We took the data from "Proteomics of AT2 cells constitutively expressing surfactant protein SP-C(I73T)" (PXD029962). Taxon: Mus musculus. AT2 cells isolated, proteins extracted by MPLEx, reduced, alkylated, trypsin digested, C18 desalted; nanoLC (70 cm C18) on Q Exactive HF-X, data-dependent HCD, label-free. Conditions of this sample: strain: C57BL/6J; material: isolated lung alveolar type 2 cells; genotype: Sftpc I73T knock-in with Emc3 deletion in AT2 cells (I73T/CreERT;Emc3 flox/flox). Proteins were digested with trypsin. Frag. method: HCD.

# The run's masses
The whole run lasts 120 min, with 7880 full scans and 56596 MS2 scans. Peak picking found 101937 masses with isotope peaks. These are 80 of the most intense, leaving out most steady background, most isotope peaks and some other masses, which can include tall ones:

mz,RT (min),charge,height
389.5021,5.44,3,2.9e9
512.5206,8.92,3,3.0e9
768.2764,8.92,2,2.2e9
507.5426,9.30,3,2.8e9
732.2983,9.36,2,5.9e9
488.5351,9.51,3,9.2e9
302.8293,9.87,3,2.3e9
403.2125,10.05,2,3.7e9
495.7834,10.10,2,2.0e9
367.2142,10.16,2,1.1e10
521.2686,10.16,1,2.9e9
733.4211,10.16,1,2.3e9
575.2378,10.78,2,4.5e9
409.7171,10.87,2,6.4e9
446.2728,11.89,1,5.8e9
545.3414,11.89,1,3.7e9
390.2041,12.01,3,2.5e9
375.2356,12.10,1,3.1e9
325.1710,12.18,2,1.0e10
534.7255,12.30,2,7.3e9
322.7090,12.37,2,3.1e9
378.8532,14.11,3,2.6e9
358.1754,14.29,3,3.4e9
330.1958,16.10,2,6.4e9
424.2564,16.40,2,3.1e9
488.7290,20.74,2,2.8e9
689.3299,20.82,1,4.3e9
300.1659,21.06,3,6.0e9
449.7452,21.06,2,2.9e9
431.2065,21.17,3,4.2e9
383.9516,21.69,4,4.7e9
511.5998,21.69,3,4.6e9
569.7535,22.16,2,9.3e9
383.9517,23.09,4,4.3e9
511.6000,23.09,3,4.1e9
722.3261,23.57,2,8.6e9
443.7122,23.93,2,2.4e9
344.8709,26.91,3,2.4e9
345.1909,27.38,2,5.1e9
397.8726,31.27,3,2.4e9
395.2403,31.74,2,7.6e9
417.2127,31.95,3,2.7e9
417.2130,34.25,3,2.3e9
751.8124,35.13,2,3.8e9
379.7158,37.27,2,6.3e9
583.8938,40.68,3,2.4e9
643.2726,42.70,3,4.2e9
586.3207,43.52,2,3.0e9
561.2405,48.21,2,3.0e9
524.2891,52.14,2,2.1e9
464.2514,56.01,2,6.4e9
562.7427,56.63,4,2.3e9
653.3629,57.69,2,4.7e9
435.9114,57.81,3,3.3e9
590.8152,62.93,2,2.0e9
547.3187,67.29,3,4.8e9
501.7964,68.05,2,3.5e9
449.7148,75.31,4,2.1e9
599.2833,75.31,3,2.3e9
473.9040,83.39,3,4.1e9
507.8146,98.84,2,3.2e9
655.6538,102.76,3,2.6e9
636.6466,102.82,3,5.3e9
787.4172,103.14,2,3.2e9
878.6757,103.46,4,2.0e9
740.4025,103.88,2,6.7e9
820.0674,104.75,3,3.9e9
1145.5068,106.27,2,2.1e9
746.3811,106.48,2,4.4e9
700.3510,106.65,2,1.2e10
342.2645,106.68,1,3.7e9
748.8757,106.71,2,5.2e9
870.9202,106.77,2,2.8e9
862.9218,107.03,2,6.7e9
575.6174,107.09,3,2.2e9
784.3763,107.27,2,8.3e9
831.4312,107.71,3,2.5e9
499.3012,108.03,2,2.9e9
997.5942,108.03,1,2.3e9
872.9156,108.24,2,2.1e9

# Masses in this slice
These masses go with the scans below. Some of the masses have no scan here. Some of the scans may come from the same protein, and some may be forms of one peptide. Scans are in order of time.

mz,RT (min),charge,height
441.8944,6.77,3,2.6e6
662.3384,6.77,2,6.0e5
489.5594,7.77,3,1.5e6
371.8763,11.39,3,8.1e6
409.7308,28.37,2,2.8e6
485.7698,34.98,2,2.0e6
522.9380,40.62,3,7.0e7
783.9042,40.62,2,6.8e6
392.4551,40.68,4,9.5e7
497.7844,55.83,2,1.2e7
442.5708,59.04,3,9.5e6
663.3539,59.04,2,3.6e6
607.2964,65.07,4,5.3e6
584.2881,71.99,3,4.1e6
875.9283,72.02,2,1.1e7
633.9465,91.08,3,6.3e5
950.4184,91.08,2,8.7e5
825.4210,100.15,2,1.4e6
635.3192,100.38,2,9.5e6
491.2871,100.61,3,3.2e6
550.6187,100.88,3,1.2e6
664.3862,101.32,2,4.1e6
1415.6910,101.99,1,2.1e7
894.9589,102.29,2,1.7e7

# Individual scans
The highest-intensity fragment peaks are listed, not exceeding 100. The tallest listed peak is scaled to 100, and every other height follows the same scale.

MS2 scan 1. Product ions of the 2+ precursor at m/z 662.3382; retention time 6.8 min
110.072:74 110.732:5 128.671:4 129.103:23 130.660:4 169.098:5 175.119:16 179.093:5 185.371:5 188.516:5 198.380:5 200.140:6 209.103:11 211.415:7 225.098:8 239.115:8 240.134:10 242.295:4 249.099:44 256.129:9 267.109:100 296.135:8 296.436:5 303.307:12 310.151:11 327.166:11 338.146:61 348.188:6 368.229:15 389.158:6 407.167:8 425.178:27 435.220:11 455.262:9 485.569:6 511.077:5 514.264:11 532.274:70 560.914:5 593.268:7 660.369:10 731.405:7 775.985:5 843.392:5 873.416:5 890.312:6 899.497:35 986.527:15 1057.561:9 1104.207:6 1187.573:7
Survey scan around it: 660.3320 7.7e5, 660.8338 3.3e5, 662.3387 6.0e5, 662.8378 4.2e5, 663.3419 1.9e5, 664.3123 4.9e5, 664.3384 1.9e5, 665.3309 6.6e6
Fragment ions:
Imm-H 110.072
y(1)-H2O 129.103
PA internal 169.098
AK internal 200.140
HA internal 209.103
a(2) 239.115
PAA internal 240.134
b(2)-H2O 249.099
ASP internal 256.129
b(2) 267.109
HAS internal 296.135
a(3) 310.151
ASPA internal 327.166
b(3) 338.146
y(3) 348.188
PAAK internal 368.229
b(4)-H2O 407.167
b(4) 425.178
y(4) 435.220
y(5)-H2O 514.264
y(5) 532.274
b(6) 593.268
y(6) 660.369
y(7) 731.405
y(9) 899.497
y(10) 986.527
y(11) 1057.561
First choice: [Acetyl]-SHASPAAKPSNSK
Estimated confidence: near certain, 99%
From: Peptidyl-prolyl cis-trans isomerase D (Ppid, Q9CR16)

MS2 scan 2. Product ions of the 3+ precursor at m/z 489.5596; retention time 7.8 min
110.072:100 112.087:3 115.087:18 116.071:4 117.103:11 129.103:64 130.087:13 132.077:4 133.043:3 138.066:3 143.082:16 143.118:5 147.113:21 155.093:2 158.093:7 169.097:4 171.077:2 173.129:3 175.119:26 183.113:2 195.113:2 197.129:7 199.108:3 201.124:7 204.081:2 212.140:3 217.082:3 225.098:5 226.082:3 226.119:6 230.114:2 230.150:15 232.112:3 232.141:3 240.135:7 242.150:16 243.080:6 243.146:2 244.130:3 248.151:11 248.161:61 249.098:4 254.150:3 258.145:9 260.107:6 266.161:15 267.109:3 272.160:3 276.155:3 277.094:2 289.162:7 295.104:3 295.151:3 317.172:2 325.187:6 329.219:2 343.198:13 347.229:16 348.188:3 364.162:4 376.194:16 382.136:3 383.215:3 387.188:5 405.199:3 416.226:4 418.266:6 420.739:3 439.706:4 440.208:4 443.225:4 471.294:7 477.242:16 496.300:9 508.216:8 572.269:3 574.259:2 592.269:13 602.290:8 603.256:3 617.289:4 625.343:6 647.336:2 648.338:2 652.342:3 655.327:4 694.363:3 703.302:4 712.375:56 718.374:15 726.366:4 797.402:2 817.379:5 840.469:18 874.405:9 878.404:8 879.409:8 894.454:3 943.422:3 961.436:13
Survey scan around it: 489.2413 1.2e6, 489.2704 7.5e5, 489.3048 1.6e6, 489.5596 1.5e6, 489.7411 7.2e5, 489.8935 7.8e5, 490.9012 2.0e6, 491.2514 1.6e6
Fragment ions:
Imm-H 110.072
Imm-R-NH3 112.087
a(2) 115.087
b(2) 143.082
y(1)-NH3 158.093
y(1) 175.119
a(3) 212.140
y(2) 232.141
b(3) 240.135
y(3) 289.162
PEH internal 364.162
y(4) 376.194
y(5) 477.242
PEHSG internal 508.216
y(6)-H2O 574.259
y(6) 592.269
y(7)-NH3 703.302
y(8) 817.379
y(9) 874.405
y(10)-H2O 943.422
y(10) 961.436
First choice: AAPEHSGPQDTSGGR
Estimated confidence: near certain, 99%
From: RNA polymerase II subunit A C-terminal domain phosphatase (Ctdp1, Q7TSG2)

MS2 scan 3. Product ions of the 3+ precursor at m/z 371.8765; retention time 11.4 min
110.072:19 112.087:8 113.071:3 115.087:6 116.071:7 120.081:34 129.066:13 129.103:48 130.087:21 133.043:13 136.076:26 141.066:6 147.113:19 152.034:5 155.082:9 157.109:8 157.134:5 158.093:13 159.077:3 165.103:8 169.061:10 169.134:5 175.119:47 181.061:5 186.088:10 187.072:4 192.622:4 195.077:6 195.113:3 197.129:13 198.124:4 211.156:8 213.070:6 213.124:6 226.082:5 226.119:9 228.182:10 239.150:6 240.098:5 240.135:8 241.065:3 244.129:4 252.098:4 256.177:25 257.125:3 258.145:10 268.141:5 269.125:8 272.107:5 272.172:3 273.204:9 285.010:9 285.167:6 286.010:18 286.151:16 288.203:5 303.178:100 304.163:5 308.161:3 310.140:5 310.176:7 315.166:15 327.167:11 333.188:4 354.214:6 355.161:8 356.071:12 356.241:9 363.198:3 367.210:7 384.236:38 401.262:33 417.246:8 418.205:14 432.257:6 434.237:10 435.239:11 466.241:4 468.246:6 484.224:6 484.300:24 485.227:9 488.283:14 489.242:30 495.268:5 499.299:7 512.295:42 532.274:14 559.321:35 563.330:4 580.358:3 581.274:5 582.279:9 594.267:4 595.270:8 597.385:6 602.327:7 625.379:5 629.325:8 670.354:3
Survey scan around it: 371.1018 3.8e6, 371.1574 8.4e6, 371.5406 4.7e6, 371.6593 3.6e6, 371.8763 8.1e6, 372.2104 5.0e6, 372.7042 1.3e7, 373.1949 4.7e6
Fragment ions:
Imm-R-NH3 112.087
y(1)-H2O 157.109
y(1)-NH3 158.093
y(1) 175.119
b(3)^2 192.622
a(2) 228.182
b(2)-NH3 239.150
b(2) 256.177
y(2)-H2O 285.167
y(2)-NH3 286.151
y(2) 303.178
a(3) 356.241
b(3)-NH3 367.210
b(3) 384.236
y(3) 418.205
a(4) 484.300
y(4) 489.242
b(4)-NH3 495.268
b(4) 512.295
a(5) 597.385
y(5) 602.327
b(5) 625.379
First choice: RVQQLADQR
Estimated confidence: near certain, 99%
From: UDP-N-acetylhexosamine pyrophosphorylase-like protein 1 (Uap1l1, Q3TW96)

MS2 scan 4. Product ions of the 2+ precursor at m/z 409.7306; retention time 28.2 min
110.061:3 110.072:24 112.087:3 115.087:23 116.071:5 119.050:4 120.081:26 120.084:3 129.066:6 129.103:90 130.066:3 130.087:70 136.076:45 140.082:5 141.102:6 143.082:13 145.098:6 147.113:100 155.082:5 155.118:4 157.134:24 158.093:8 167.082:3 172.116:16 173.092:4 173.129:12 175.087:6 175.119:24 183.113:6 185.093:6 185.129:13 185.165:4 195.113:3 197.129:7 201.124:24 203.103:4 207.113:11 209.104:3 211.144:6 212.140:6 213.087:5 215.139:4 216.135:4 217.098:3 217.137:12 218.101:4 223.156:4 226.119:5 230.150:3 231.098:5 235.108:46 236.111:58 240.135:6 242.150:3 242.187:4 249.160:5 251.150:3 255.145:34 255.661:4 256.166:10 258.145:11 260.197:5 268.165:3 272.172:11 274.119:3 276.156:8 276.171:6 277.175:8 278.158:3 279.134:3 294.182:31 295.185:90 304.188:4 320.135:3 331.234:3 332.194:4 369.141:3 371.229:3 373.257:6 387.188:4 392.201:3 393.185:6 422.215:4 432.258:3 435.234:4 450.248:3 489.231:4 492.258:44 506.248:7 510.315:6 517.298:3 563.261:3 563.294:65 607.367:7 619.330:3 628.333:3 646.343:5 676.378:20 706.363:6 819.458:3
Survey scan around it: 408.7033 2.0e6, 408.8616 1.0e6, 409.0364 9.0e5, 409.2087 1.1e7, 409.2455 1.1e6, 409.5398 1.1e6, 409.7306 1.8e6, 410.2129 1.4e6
Fragment ions:
Imm-R-NH3 112.087
a(2) 115.087
Imm-Y 136.076
b(2) 143.082
y(1)-NH3 158.093
y(1) 175.119
LAG internal 242.150
y(2)-NH3 255.145
b(3) 256.166
y(2) 272.172
y(3) 435.234
y(4) 492.258
y(5) 563.294
y(6) 676.378
First choice: AALAGYPR
Estimated confidence: near certain, 99%
From: Platelet-activating factor acetylhydrolase IB subunit alpha1 (Pafah1b3, Q61205)

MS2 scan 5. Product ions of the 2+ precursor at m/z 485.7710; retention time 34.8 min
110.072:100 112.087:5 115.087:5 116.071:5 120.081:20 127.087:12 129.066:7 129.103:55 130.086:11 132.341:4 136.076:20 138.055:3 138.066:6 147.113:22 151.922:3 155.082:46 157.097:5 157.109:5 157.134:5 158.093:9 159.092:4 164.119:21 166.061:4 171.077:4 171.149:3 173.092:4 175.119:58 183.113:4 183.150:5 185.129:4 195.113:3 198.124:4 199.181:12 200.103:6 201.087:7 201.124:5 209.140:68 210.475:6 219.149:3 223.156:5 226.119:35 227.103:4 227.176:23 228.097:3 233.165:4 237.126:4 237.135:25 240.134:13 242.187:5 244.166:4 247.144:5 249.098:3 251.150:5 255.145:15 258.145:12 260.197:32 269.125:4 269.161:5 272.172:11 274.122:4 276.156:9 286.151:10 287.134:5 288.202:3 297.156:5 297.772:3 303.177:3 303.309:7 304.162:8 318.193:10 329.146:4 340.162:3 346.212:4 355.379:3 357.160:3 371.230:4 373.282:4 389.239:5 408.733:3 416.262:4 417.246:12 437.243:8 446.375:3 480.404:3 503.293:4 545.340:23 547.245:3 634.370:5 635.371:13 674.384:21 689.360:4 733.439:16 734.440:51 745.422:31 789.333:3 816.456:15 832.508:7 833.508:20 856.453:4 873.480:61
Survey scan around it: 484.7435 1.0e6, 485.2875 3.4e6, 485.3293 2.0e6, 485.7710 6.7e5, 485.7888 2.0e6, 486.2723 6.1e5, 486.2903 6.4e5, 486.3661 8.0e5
Fragment ions:
Imm-R-NH3 112.087
a(2) 127.087
b(2) 155.082
y(1)-H2O 157.109
y(1)-NH3 158.093
y(1) 175.119
a(3) 198.124
GAA internal 200.103
b(3) 226.119
a(4) 269.161
y(2)-H2O 286.151
y(2)-NH3 287.134
b(4) 297.156
y(2) 304.162
GAAE internal 329.146
EKI internal 371.230
y(7)^2 408.733
y(3) 417.246
y(8)^2 437.243
y(4) 545.340
y(5) 674.384
y(6) 745.422
y(7) 816.456
y(8)-NH3 856.453
y(8) 873.480
First choice: PGAAEKIER
Estimated confidence: near certain, 99%
From: Septin-2 (Septin2, P42208)

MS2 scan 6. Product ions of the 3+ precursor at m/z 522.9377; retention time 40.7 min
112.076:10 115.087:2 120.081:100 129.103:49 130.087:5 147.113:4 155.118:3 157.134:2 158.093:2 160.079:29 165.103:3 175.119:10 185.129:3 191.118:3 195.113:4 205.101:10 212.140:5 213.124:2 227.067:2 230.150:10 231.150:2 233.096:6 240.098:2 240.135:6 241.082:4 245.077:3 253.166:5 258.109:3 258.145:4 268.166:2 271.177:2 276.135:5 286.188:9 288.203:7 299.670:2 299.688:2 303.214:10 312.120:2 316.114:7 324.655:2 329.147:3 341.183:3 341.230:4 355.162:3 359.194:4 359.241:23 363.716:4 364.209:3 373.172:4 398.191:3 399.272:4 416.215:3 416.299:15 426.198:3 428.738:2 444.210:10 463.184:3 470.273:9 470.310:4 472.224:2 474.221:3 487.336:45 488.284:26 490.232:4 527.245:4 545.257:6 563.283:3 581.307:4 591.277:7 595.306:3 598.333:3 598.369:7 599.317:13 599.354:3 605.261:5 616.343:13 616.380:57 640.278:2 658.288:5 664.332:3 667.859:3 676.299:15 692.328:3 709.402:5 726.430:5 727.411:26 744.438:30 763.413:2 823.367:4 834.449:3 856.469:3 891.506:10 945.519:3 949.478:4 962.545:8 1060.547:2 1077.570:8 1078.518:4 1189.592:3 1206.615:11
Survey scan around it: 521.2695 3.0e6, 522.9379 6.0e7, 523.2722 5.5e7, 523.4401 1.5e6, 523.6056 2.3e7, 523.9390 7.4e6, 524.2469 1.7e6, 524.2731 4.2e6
Fragment ions:
Imm-F 120.081
y(1)-H2O 129.103
y(1)-NH3 130.087
y(1) 147.113
AI-CO internal 157.134
AI internal 185.129
a(2) 205.101
TK-H2O internal 212.140
ED-H2O internal 227.067
TK internal 230.150
b(2) 233.096
QE-H2O internal 240.098
KE-H2O internal 240.135
ED internal 245.077
QE internal 258.109
KE internal 258.145
FQ internal 276.135
y(2)-NH3 286.188
y(5)-H2O^2 299.688
y(2) 303.214
EDA internal 316.114
QEA internal 329.147
TKE-H2O internal 341.183
AIR internal 341.230
KED-H2O internal 355.162
TKE internal 359.194
y(6)-H2O^2 363.716
y(6)-NH3^2 364.209
KED internal 373.172
y(3)-NH3 399.272
y(3) 416.299
KEDA internal 444.210
EDAF internal 463.184
EAIR internal 470.273
y(4)-NH3 470.310
b(4)-H2O 472.224
TKED internal 474.221
y(4) 487.336
b(4) 490.232
y(5)-H2O 598.369
y(5)-NH3 599.354
b(5) 605.261
y(5) 616.380
b(6)-H2O 658.288
y(11)^2 667.859
b(6) 676.299
y(6)-H2O 726.430
y(6)-NH3 727.411
y(6) 744.438
b(7) 823.367
y(7) 891.506
y(8)-NH3 945.519
y(8) 962.545
y(9)-NH3 1060.547
y(9) 1077.570
y(10)-NH3 1189.592
y(10) 1206.615
First choice: MTKEDAFQEAIRK
Estimated confidence: near certain, 99%
From: Pulmonary surfactant-associated protein B (Sftpb, P50405)

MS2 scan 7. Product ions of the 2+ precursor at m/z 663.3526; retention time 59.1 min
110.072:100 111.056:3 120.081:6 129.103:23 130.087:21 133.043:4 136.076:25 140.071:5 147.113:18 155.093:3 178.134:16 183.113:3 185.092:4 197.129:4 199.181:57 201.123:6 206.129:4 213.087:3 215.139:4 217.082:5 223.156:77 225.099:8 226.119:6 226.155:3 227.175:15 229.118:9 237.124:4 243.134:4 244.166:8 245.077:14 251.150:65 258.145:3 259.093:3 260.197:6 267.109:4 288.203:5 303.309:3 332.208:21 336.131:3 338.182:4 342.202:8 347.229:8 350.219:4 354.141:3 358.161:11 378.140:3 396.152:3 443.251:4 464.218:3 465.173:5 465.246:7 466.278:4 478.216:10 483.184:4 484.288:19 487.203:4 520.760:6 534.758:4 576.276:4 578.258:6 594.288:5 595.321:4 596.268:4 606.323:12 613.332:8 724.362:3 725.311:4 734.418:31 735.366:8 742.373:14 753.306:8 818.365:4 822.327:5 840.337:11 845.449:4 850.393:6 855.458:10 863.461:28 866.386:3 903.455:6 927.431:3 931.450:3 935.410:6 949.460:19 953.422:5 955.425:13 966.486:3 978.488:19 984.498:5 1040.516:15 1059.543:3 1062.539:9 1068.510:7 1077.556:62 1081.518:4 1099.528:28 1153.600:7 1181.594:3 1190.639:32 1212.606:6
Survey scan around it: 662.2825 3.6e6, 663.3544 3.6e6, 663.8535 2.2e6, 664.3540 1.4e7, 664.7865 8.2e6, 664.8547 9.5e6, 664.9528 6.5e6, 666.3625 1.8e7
Fragment ions:
Imm-H 110.072
y(1)-H2O 129.103
y(1)-NH3 130.087
y(1) 147.113
a(2) 199.181
b(2) 227.175
y(2) 260.197
EHS-H2O internal 336.131
HSI internal 338.182
b(3) 342.202
y(3) 347.229
EHS internal 354.141
LDE internal 358.161
EEH-H2O internal 378.140
EEH internal 396.152
y(4)-H2O 466.278
EEHS internal 483.184
y(4) 484.288
DEIE internal 487.203
y(5)-H2O 595.321
y(5) 613.332
y(6)-H2O 724.362
y(6) 742.373
y(7) 855.458
y(8)-H2O 966.486
y(8) 984.498
y(9)-H2O 1081.518
y(9) 1099.528
y(10) 1212.606
First choice: ILDEIEEHSIK
Estimated confidence: near certain, 99%
From: Septin-2 (Septin2, P42208)

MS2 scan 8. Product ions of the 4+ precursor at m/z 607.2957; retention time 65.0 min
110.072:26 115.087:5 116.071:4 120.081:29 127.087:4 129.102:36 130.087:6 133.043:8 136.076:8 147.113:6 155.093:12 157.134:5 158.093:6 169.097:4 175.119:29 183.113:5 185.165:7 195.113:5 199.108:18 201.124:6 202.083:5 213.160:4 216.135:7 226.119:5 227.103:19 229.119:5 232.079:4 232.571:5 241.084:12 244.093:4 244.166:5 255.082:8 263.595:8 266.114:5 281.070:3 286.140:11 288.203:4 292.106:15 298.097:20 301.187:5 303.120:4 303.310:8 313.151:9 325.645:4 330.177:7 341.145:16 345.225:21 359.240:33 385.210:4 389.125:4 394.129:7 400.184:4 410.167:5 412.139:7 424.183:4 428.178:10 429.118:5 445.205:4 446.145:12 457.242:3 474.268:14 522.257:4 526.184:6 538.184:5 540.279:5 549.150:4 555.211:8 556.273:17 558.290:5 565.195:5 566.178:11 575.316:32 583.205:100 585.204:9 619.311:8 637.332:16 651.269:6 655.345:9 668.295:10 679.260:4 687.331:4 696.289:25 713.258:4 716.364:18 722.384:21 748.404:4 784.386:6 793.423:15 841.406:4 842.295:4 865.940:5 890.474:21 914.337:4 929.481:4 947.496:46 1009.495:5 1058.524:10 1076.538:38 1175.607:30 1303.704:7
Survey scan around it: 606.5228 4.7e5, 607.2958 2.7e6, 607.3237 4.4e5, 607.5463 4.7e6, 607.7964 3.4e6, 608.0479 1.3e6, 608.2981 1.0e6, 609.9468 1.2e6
Fragment ions:
Imm-H 110.072
Imm-F 120.081
Imm-C(cam) 133.043
y(1)-NH3 158.093
PA internal 169.097
y(1) 175.119
PE-CO internal 199.108
VE-CO internal 201.124
NS internal 202.083
SK internal 216.135
GPA internal 226.119
PE internal 227.103
VE internal 229.119
EN internal 244.093
b(4)-NH3^2 255.082
b(4)^2 263.595
VEG internal 286.140
y(2) 288.203
b(5)^2 292.106
b(2) 298.097
NSK internal 330.177
PEN internal 341.145
y(3) 359.240
C[Carbamidomethyl]NN internal 389.125
b(3)-H2O 394.129
b(3) 412.139
PENS internal 428.178
C[Carbamidomethyl]NNG internal 446.145
y(4)-NH3 457.242
y(4) 474.268
b(4) 526.184
a(5) 555.211
PENSK internal 556.273
y(5)-NH3 558.290
b(5)-H2O 565.195
b(5)-NH3 566.178
y(5) 575.316
b(5) 583.205
PENSKV internal 655.345
a(6) 668.295
b(6)-NH3 679.260
b(6) 696.289
y(6) 722.384
y(7) 793.423
y(16)^2 865.940
y(8) 890.474
y(9)-H2O 929.481
y(9) 947.496
y(10)-H2O 1058.524
y(10) 1076.538
y(11) 1175.607
y(12) 1303.704
First choice: HC[Carbamidomethyl]NNGIPENSKVEGPAFTDAIR
Estimated confidence: near certain, 99%
From: Protein Niban 2 (Niban2, Q8R1F1)

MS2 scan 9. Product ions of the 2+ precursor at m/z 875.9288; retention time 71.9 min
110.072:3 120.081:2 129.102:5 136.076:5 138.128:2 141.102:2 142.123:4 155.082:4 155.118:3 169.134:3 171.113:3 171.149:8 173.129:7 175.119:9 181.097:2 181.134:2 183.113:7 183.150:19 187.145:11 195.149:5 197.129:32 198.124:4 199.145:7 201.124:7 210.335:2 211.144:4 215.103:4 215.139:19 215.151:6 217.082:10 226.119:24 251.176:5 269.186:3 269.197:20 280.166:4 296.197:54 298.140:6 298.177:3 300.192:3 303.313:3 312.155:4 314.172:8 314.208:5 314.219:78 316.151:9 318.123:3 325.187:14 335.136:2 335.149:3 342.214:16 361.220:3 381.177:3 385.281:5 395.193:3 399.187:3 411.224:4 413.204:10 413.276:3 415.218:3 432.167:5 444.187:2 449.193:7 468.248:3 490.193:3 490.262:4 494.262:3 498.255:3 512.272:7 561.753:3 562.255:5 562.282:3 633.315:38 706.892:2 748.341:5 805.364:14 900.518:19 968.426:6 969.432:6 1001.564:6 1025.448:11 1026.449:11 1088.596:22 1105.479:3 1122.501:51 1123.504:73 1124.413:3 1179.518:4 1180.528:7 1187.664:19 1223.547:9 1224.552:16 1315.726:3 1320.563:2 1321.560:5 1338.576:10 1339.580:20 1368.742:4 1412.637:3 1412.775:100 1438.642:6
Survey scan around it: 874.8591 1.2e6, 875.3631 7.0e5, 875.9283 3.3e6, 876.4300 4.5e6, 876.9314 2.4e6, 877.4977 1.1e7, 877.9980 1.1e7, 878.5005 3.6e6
Fragment ions:
Imm-Y 136.076
y(1) 175.119
a(2) 187.145
b(2)-H2O 197.129
b(2) 215.139
b(3)-H2O 296.197
VDT-H2O internal 298.140
TVV internal 300.192
VVD internal 314.172
b(3) 314.208
VDT internal 316.151
y(2)-NH3 318.123
y(2) 335.149
a(4) 385.281
VDTP internal 413.204
b(4) 413.276
TVVD internal 415.218
y(3)-NH3 432.167
y(3) 449.193
PGYGD internal 490.193
y(10)^2 561.753
y(4) 562.282
y(5) 633.315
y(6) 748.341
y(7) 805.364
y(8) 968.426
y(8) 13C 969.432
y(9) 1025.448
y(9) 13C 1026.449
y(10)-NH3 1105.479
y(10) 1122.501
y(11) 1223.547
y(12)-H2O 1320.563
y(12)-NH3 1321.560
y(12) 1338.576
First choice: LTVVDTPGYGDAINC[Carbamidomethyl]R
Estimated confidence: near certain, 99%
From: Septin-2 (Septin2, P42208)

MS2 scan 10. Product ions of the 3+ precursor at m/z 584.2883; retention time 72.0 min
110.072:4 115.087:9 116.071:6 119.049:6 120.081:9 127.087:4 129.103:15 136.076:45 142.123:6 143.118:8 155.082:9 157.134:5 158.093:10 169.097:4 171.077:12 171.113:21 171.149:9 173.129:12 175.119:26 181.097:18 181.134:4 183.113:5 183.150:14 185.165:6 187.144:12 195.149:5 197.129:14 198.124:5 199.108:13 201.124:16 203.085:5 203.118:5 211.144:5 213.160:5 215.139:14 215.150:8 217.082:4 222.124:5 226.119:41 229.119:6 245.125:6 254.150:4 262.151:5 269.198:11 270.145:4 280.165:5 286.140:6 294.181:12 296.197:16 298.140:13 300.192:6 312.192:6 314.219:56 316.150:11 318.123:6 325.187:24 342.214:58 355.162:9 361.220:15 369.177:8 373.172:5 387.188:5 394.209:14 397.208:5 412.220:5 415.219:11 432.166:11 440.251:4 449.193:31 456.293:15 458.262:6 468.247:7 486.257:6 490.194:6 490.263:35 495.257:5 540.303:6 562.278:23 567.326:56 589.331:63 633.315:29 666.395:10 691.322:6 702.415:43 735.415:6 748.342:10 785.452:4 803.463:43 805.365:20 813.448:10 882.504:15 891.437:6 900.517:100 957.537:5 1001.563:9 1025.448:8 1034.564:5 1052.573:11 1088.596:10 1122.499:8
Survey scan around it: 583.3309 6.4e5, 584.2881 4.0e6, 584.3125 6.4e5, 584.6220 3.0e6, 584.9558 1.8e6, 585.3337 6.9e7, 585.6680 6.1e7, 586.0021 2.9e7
Same neutral mass as scan 9, at another charge and at about the same time. Recurring here: that scan's y(1), y(3), y(4), y(5), y(6), y(7), y(9) and y(10).
Fragment ions:
Imm-Y 136.076
y(1)-NH3 158.093
y(1) 175.119
a(2) 187.144
b(2)-H2O 197.129
b(2) 215.139
b(3)-H2O 296.197
VDT-H2O internal 298.140
TVV internal 300.192
VDT internal 316.150
y(2)-NH3 318.123
TVVD internal 415.219
y(3)-NH3 432.166
y(3) 449.193
PGYGD internal 490.194
y(4) 562.278
y(5) 633.315
y(6) 748.342
y(7) 805.365
y(9) 1025.448
y(10) 1122.499
First choice: LTVVDTPGYGDAINC[Carbamidomethyl]R
Estimated confidence: near certain, 99%
From: Septin-2 (Septin2, P42208)

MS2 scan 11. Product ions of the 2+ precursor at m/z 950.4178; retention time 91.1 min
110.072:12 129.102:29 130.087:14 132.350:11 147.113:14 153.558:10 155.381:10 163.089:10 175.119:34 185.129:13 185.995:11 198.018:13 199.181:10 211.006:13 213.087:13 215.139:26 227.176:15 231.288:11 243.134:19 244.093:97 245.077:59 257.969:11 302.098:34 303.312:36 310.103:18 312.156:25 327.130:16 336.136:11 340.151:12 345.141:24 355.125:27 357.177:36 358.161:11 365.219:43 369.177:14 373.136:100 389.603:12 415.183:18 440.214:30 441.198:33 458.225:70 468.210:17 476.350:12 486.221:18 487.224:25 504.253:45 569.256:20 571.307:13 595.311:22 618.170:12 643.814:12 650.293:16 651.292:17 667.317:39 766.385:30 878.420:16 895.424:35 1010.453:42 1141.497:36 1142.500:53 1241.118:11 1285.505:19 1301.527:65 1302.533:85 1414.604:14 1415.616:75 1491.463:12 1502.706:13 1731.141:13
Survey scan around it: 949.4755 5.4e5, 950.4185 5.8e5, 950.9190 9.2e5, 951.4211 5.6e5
Fragment ions:
y(1) 175.119
b(3) 244.093
GDE internal 302.098
DEI-H2O internal 340.151
a(4) 345.141
b(4)-H2O 355.125
DEI internal 358.161
b(4) 373.136
GDEI internal 415.183
a(5) 458.225
b(5)-H2O 468.210
b(5) 486.221
y(5)-NH3 487.224
y(5) 504.253
y(6)-NH3 650.293
y(6) 667.317
y(7) 766.385
y(8) 895.424
y(9) 1010.453
y(10) 1141.497
y(11) 1301.527
y(11) 13C 1302.533
y(12) 1414.604
First choice: AGDEIIC[Carbamidomethyl]MDEVYGGTNR
Estimated confidence: near certain, 99%
From: Cystathionine gamma-lyase (Cth, Q8VCN5)

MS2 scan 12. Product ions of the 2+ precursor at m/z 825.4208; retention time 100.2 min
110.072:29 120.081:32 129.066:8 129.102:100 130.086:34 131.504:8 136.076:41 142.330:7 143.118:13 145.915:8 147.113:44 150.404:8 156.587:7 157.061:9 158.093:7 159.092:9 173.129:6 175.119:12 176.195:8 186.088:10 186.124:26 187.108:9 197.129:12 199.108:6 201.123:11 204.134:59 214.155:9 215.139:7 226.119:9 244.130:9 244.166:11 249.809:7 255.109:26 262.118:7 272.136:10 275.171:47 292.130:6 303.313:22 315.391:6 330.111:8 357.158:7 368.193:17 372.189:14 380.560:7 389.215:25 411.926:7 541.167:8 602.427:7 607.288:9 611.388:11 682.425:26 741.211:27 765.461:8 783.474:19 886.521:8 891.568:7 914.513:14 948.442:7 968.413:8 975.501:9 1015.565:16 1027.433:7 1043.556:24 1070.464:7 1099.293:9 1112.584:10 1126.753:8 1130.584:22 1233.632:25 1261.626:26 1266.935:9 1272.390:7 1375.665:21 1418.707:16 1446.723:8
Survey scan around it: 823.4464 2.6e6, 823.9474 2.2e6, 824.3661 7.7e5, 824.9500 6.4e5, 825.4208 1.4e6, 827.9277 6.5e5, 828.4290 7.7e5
Fragment ions:
AG internal 129.066
y(1)-H2O 129.102
y(1)-NH3 130.086
y(1) 147.113
NA-CO internal 158.093
NA internal 186.088
y(2)-H2O 186.124
y(2)-NH3 187.108
y(2) 204.134
b(2)-NH3 255.109
b(2) 272.136
y(3) 275.171
b(3)-NH3 368.193
y(4)-NH3 372.189
y(4) 389.215
y(6) 607.288
b(5) 611.388
b(6) 682.425
b(7)-H2O 765.461
b(7) 783.474
a(8) 886.521
b(8) 914.513
y(9) 968.413
a(9) 1015.565
b(9) 1043.556
b(10)-H2O 1112.584
b(10) 1130.584
a(11) 1233.632
b(11) 1261.626
b(12) 1375.665
First choice: DRLLLATMESMNAGK
Estimated confidence: near certain, 99%
From: Aldehyde dehydrogenase, cytosolic 1 (Aldh1a7, O35945)

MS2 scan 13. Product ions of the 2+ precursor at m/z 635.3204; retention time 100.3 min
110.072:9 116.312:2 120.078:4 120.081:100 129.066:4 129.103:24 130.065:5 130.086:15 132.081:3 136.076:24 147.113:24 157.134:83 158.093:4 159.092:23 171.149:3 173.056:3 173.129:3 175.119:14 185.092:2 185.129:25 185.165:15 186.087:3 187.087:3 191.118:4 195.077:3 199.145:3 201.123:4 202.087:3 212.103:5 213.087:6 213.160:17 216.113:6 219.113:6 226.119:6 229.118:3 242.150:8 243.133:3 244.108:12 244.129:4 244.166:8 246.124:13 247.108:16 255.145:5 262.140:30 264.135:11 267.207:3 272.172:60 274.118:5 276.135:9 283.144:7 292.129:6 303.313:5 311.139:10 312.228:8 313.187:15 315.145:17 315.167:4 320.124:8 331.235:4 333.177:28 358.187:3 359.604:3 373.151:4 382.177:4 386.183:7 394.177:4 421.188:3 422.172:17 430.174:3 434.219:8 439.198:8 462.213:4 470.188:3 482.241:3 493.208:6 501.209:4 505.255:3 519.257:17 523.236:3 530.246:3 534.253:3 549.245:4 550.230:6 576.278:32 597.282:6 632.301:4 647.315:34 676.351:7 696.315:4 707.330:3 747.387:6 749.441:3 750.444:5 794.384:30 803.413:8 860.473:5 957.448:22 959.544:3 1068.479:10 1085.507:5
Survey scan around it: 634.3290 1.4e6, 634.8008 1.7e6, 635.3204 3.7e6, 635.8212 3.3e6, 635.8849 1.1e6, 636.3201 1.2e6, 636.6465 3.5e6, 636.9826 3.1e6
Fragment ions:
Imm-F 120.081
AG internal 129.066
y(1)-H2O 129.103
y(1)-NH3 130.086
Imm-Y 136.076
y(1) 147.113
a(2) 157.134
Imm-W 159.092
b(2) 185.129
FA-CO internal 191.118
GW-CO internal 216.113
FA internal 219.113
LQ internal 242.150
GW internal 244.108
y(2)-H2O 244.129
y(2) 262.140
QY-CO internal 264.135
FAG internal 276.135
YF-CO internal 283.144
QY internal 292.129
YF internal 311.139
b(3) 313.187
AGW internal 315.145
y(3)-H2O 315.167
y(3) 333.177
WAD internal 373.151
YFA internal 382.177
AGWA internal 386.183
GWAD internal 430.174
QYF internal 439.198
FAGW internal 462.213
y(4) 519.257
y(9)-H2O^2 534.253
y(5) 576.278
y(6) 647.315
b(6)-H2O 676.351
y(7) 794.384
y(8) 957.448
y(9)-NH3 1068.479
y(9) 1085.507
First choice: ALQYFAGWADK
Estimated confidence: near certain, 99%
From: Aldehyde dehydrogenase, cytosolic 1 (Aldh1a7, O35945)
Further peaks fit a co-eluting peptide: VLVVLASEELAK/2 at m/z 635.89, with b(2) 213.160, b(3) 312.228, y(3) 331.235, y(7) 747.387, y(8) 860.473, y(9) 959.544

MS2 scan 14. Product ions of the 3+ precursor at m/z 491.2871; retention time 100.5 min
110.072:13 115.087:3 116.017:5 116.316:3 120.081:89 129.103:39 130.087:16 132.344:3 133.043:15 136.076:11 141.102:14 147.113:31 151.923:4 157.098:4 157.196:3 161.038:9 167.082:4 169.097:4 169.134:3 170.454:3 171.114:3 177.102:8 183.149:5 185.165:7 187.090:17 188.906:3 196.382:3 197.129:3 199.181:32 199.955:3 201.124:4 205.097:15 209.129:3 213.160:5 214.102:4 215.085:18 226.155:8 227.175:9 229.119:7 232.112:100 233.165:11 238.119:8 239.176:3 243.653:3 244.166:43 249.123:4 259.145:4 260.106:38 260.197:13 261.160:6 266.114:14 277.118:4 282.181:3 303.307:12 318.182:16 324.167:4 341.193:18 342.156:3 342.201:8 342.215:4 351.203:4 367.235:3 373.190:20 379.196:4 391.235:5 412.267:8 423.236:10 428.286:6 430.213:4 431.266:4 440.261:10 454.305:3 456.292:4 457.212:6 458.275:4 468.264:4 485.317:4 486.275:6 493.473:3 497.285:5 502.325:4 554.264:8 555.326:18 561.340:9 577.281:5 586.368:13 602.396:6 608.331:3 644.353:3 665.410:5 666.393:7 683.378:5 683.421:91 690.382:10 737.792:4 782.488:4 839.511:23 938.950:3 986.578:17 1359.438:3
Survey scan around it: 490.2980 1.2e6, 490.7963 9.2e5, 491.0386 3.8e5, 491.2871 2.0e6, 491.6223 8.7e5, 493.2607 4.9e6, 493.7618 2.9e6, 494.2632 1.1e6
Fragment ions:
Imm-F 120.081
y(1)-H2O 129.103
y(1)-NH3 130.087
a(1) 133.043
y(1) 147.113
GV internal 157.098
VP-CO internal 169.134
FG-CO internal 177.102
VL-CO internal 185.165
VP internal 197.129
LI-CO internal 199.181
FG internal 205.097
VL internal 213.160
y(2)-H2O 226.155
LI internal 227.175
a(2) 232.112
IF-CO internal 233.165
y(2) 244.166
b(2) 260.106
IF internal 261.160
IFG internal 318.182
PSR internal 341.193
y(6)^2 342.215
b(3) 373.190
LIFG internal 431.266
VPSR internal 440.261
b(4)-H2O 468.264
b(4) 486.275
y(5) 586.368
y(6)-H2O 665.410
y(6)-NH3 666.393
y(6) 683.421
y(7) 782.488
y(8) 839.511
y(9) 986.578
First choice: C[Carbamidomethyl]VLIFGVPSRVPK
Estimated confidence: near certain, 99%
From: Delta-aminolevulinic acid dehydratase (Alad, P10518)

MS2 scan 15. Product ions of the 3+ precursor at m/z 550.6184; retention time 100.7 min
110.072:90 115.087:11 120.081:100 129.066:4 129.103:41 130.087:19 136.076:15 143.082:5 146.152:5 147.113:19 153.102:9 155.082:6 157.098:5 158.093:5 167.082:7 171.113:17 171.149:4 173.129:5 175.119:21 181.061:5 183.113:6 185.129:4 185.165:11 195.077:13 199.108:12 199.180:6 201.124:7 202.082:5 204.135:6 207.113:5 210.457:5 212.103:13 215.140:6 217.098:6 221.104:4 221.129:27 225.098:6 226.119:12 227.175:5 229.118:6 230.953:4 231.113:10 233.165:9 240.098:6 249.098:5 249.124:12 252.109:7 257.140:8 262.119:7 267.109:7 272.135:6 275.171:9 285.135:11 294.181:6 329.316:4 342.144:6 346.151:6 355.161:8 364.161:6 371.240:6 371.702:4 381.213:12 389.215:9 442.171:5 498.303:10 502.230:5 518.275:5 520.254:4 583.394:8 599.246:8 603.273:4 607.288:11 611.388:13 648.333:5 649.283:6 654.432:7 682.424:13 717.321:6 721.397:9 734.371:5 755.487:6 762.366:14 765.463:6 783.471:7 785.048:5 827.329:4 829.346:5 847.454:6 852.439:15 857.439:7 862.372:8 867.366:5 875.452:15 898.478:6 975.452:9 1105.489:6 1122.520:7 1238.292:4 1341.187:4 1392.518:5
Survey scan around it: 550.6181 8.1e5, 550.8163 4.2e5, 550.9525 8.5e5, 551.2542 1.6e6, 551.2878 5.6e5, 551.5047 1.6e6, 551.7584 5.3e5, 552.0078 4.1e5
Same neutral mass as scan 12, in a different charge state. Recurring here: that scan's b(5), b(6), b(7), y(1), y(2), y(3), y(4) and y(6).
Fragment ions:
y(1)-H2O 129.103
y(1)-NH3 130.087
y(1) 147.113
y(2) 204.135
b(2) 272.135
y(3) 275.171
y(4) 389.215
b(4) 498.303
y(5) 520.254
a(5) 583.394
y(6) 607.288
b(5) 611.388
a(6) 654.432
b(6) 682.424
b(7)-H2O 765.463
b(7) 783.471
y(8) 867.366
First choice: DRLLLATMESMNAGK
Estimated confidence: very likely, 90%
From: Aldehyde dehydrogenase, cytosolic 1 (Aldh1a7, O35945)

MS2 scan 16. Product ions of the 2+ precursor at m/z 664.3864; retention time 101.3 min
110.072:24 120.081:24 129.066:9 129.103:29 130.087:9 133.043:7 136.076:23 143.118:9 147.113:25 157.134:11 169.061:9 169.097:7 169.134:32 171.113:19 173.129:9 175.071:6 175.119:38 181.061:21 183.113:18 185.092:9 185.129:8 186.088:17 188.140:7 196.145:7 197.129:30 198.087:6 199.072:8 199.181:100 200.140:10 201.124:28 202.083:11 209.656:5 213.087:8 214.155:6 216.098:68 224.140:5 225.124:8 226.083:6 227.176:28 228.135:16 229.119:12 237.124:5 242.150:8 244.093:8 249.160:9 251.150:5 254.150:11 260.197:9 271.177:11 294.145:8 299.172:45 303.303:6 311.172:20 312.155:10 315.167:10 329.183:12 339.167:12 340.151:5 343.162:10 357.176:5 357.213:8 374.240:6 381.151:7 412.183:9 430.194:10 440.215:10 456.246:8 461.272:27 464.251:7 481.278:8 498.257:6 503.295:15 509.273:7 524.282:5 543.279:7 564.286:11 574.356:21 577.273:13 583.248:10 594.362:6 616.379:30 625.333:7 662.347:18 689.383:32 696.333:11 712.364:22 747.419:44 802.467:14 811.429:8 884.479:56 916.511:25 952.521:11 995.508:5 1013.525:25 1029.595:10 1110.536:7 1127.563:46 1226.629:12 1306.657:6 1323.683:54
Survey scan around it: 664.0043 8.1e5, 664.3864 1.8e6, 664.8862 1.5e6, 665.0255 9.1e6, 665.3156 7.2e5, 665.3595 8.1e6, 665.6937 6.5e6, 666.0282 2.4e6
Fragment ions:
y(1)-H2O 129.103
y(1)-NH3 130.087
a(2) 143.118
y(1) 147.113
b(2) 171.113
y(2) 260.197
a(3) 271.177
b(3) 299.172
y(3)-NH3 357.213
y(3) 374.240
y(4) 461.272
b(5)-NH3 509.273
y(5) 574.356
y(6) 689.383
y(7) 802.467
y(8) 916.511
y(9) 1029.595
First choice: LGQLNIDISNIK
Estimated confidence: near certain, 99%
From: Glycerol kinase (Gk, Q64516)

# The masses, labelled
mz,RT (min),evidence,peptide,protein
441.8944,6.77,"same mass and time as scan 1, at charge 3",[Acetyl]-SHASPAAKPSNSK,Ppid
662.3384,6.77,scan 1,[Acetyl]-SHASPAAKPSNSK,Ppid
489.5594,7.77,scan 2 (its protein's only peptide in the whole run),AAPEHSGPQDTSGGR,Ctdp1 (rests on one peptide)
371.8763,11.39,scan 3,RVQQLADQR,Uap1l1
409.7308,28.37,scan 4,AALAGYPR,Pafah1b3
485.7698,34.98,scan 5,PGAAEKIER,Septin2
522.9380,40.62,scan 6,MTKEDAFQEAIRK,Sftpb
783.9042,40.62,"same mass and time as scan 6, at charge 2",MTKEDAFQEAIRK,Sftpb
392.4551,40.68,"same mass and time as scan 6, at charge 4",MTKEDAFQEAIRK,Sftpb
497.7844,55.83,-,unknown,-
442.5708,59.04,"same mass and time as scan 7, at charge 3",ILDEIEEHSIK,Septin2
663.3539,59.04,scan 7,ILDEIEEHSIK,Septin2
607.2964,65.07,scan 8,HC[Carbamidomethyl]NNGIPENSKVEGPAFTDAIR,Niban2
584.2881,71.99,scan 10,LTVVDTPGYGDAINC[Carbamidomethyl]R,Septin2
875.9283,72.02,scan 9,LTVVDTPGYGDAINC[Carbamidomethyl]R,Septin2
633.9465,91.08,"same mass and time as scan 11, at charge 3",AGDEIIC[Carbamidomethyl]MDEVYGGTNR,Cth
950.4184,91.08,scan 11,AGDEIIC[Carbamidomethyl]MDEVYGGTNR,Cth
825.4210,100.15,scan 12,DRLLLATMESMNAGK,Aldh1a7
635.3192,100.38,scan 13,ALQYFAGWADK,Aldh1a7
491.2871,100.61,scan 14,C[Carbamidomethyl]VLIFGVPSRVPK,Alad
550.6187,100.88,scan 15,DRLLLATMESMNAGK,Aldh1a7
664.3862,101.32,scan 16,LGQLNIDISNIK,Gk
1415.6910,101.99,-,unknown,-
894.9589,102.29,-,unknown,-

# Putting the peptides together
- Scans 5, 7, 9 and 10: 3 peptides of Septin-2 (Septin2, P42208). These scans cover residues 69-77, 97-112 and 199-209 of its 361 residues.
- Scans 12, 13 and 15: 2 peptides of Aldehyde dehydrogenase, cytosolic 1 (Aldh1a7, O35945). These scans cover residues 99-113 and 129-139 of its 501 residues.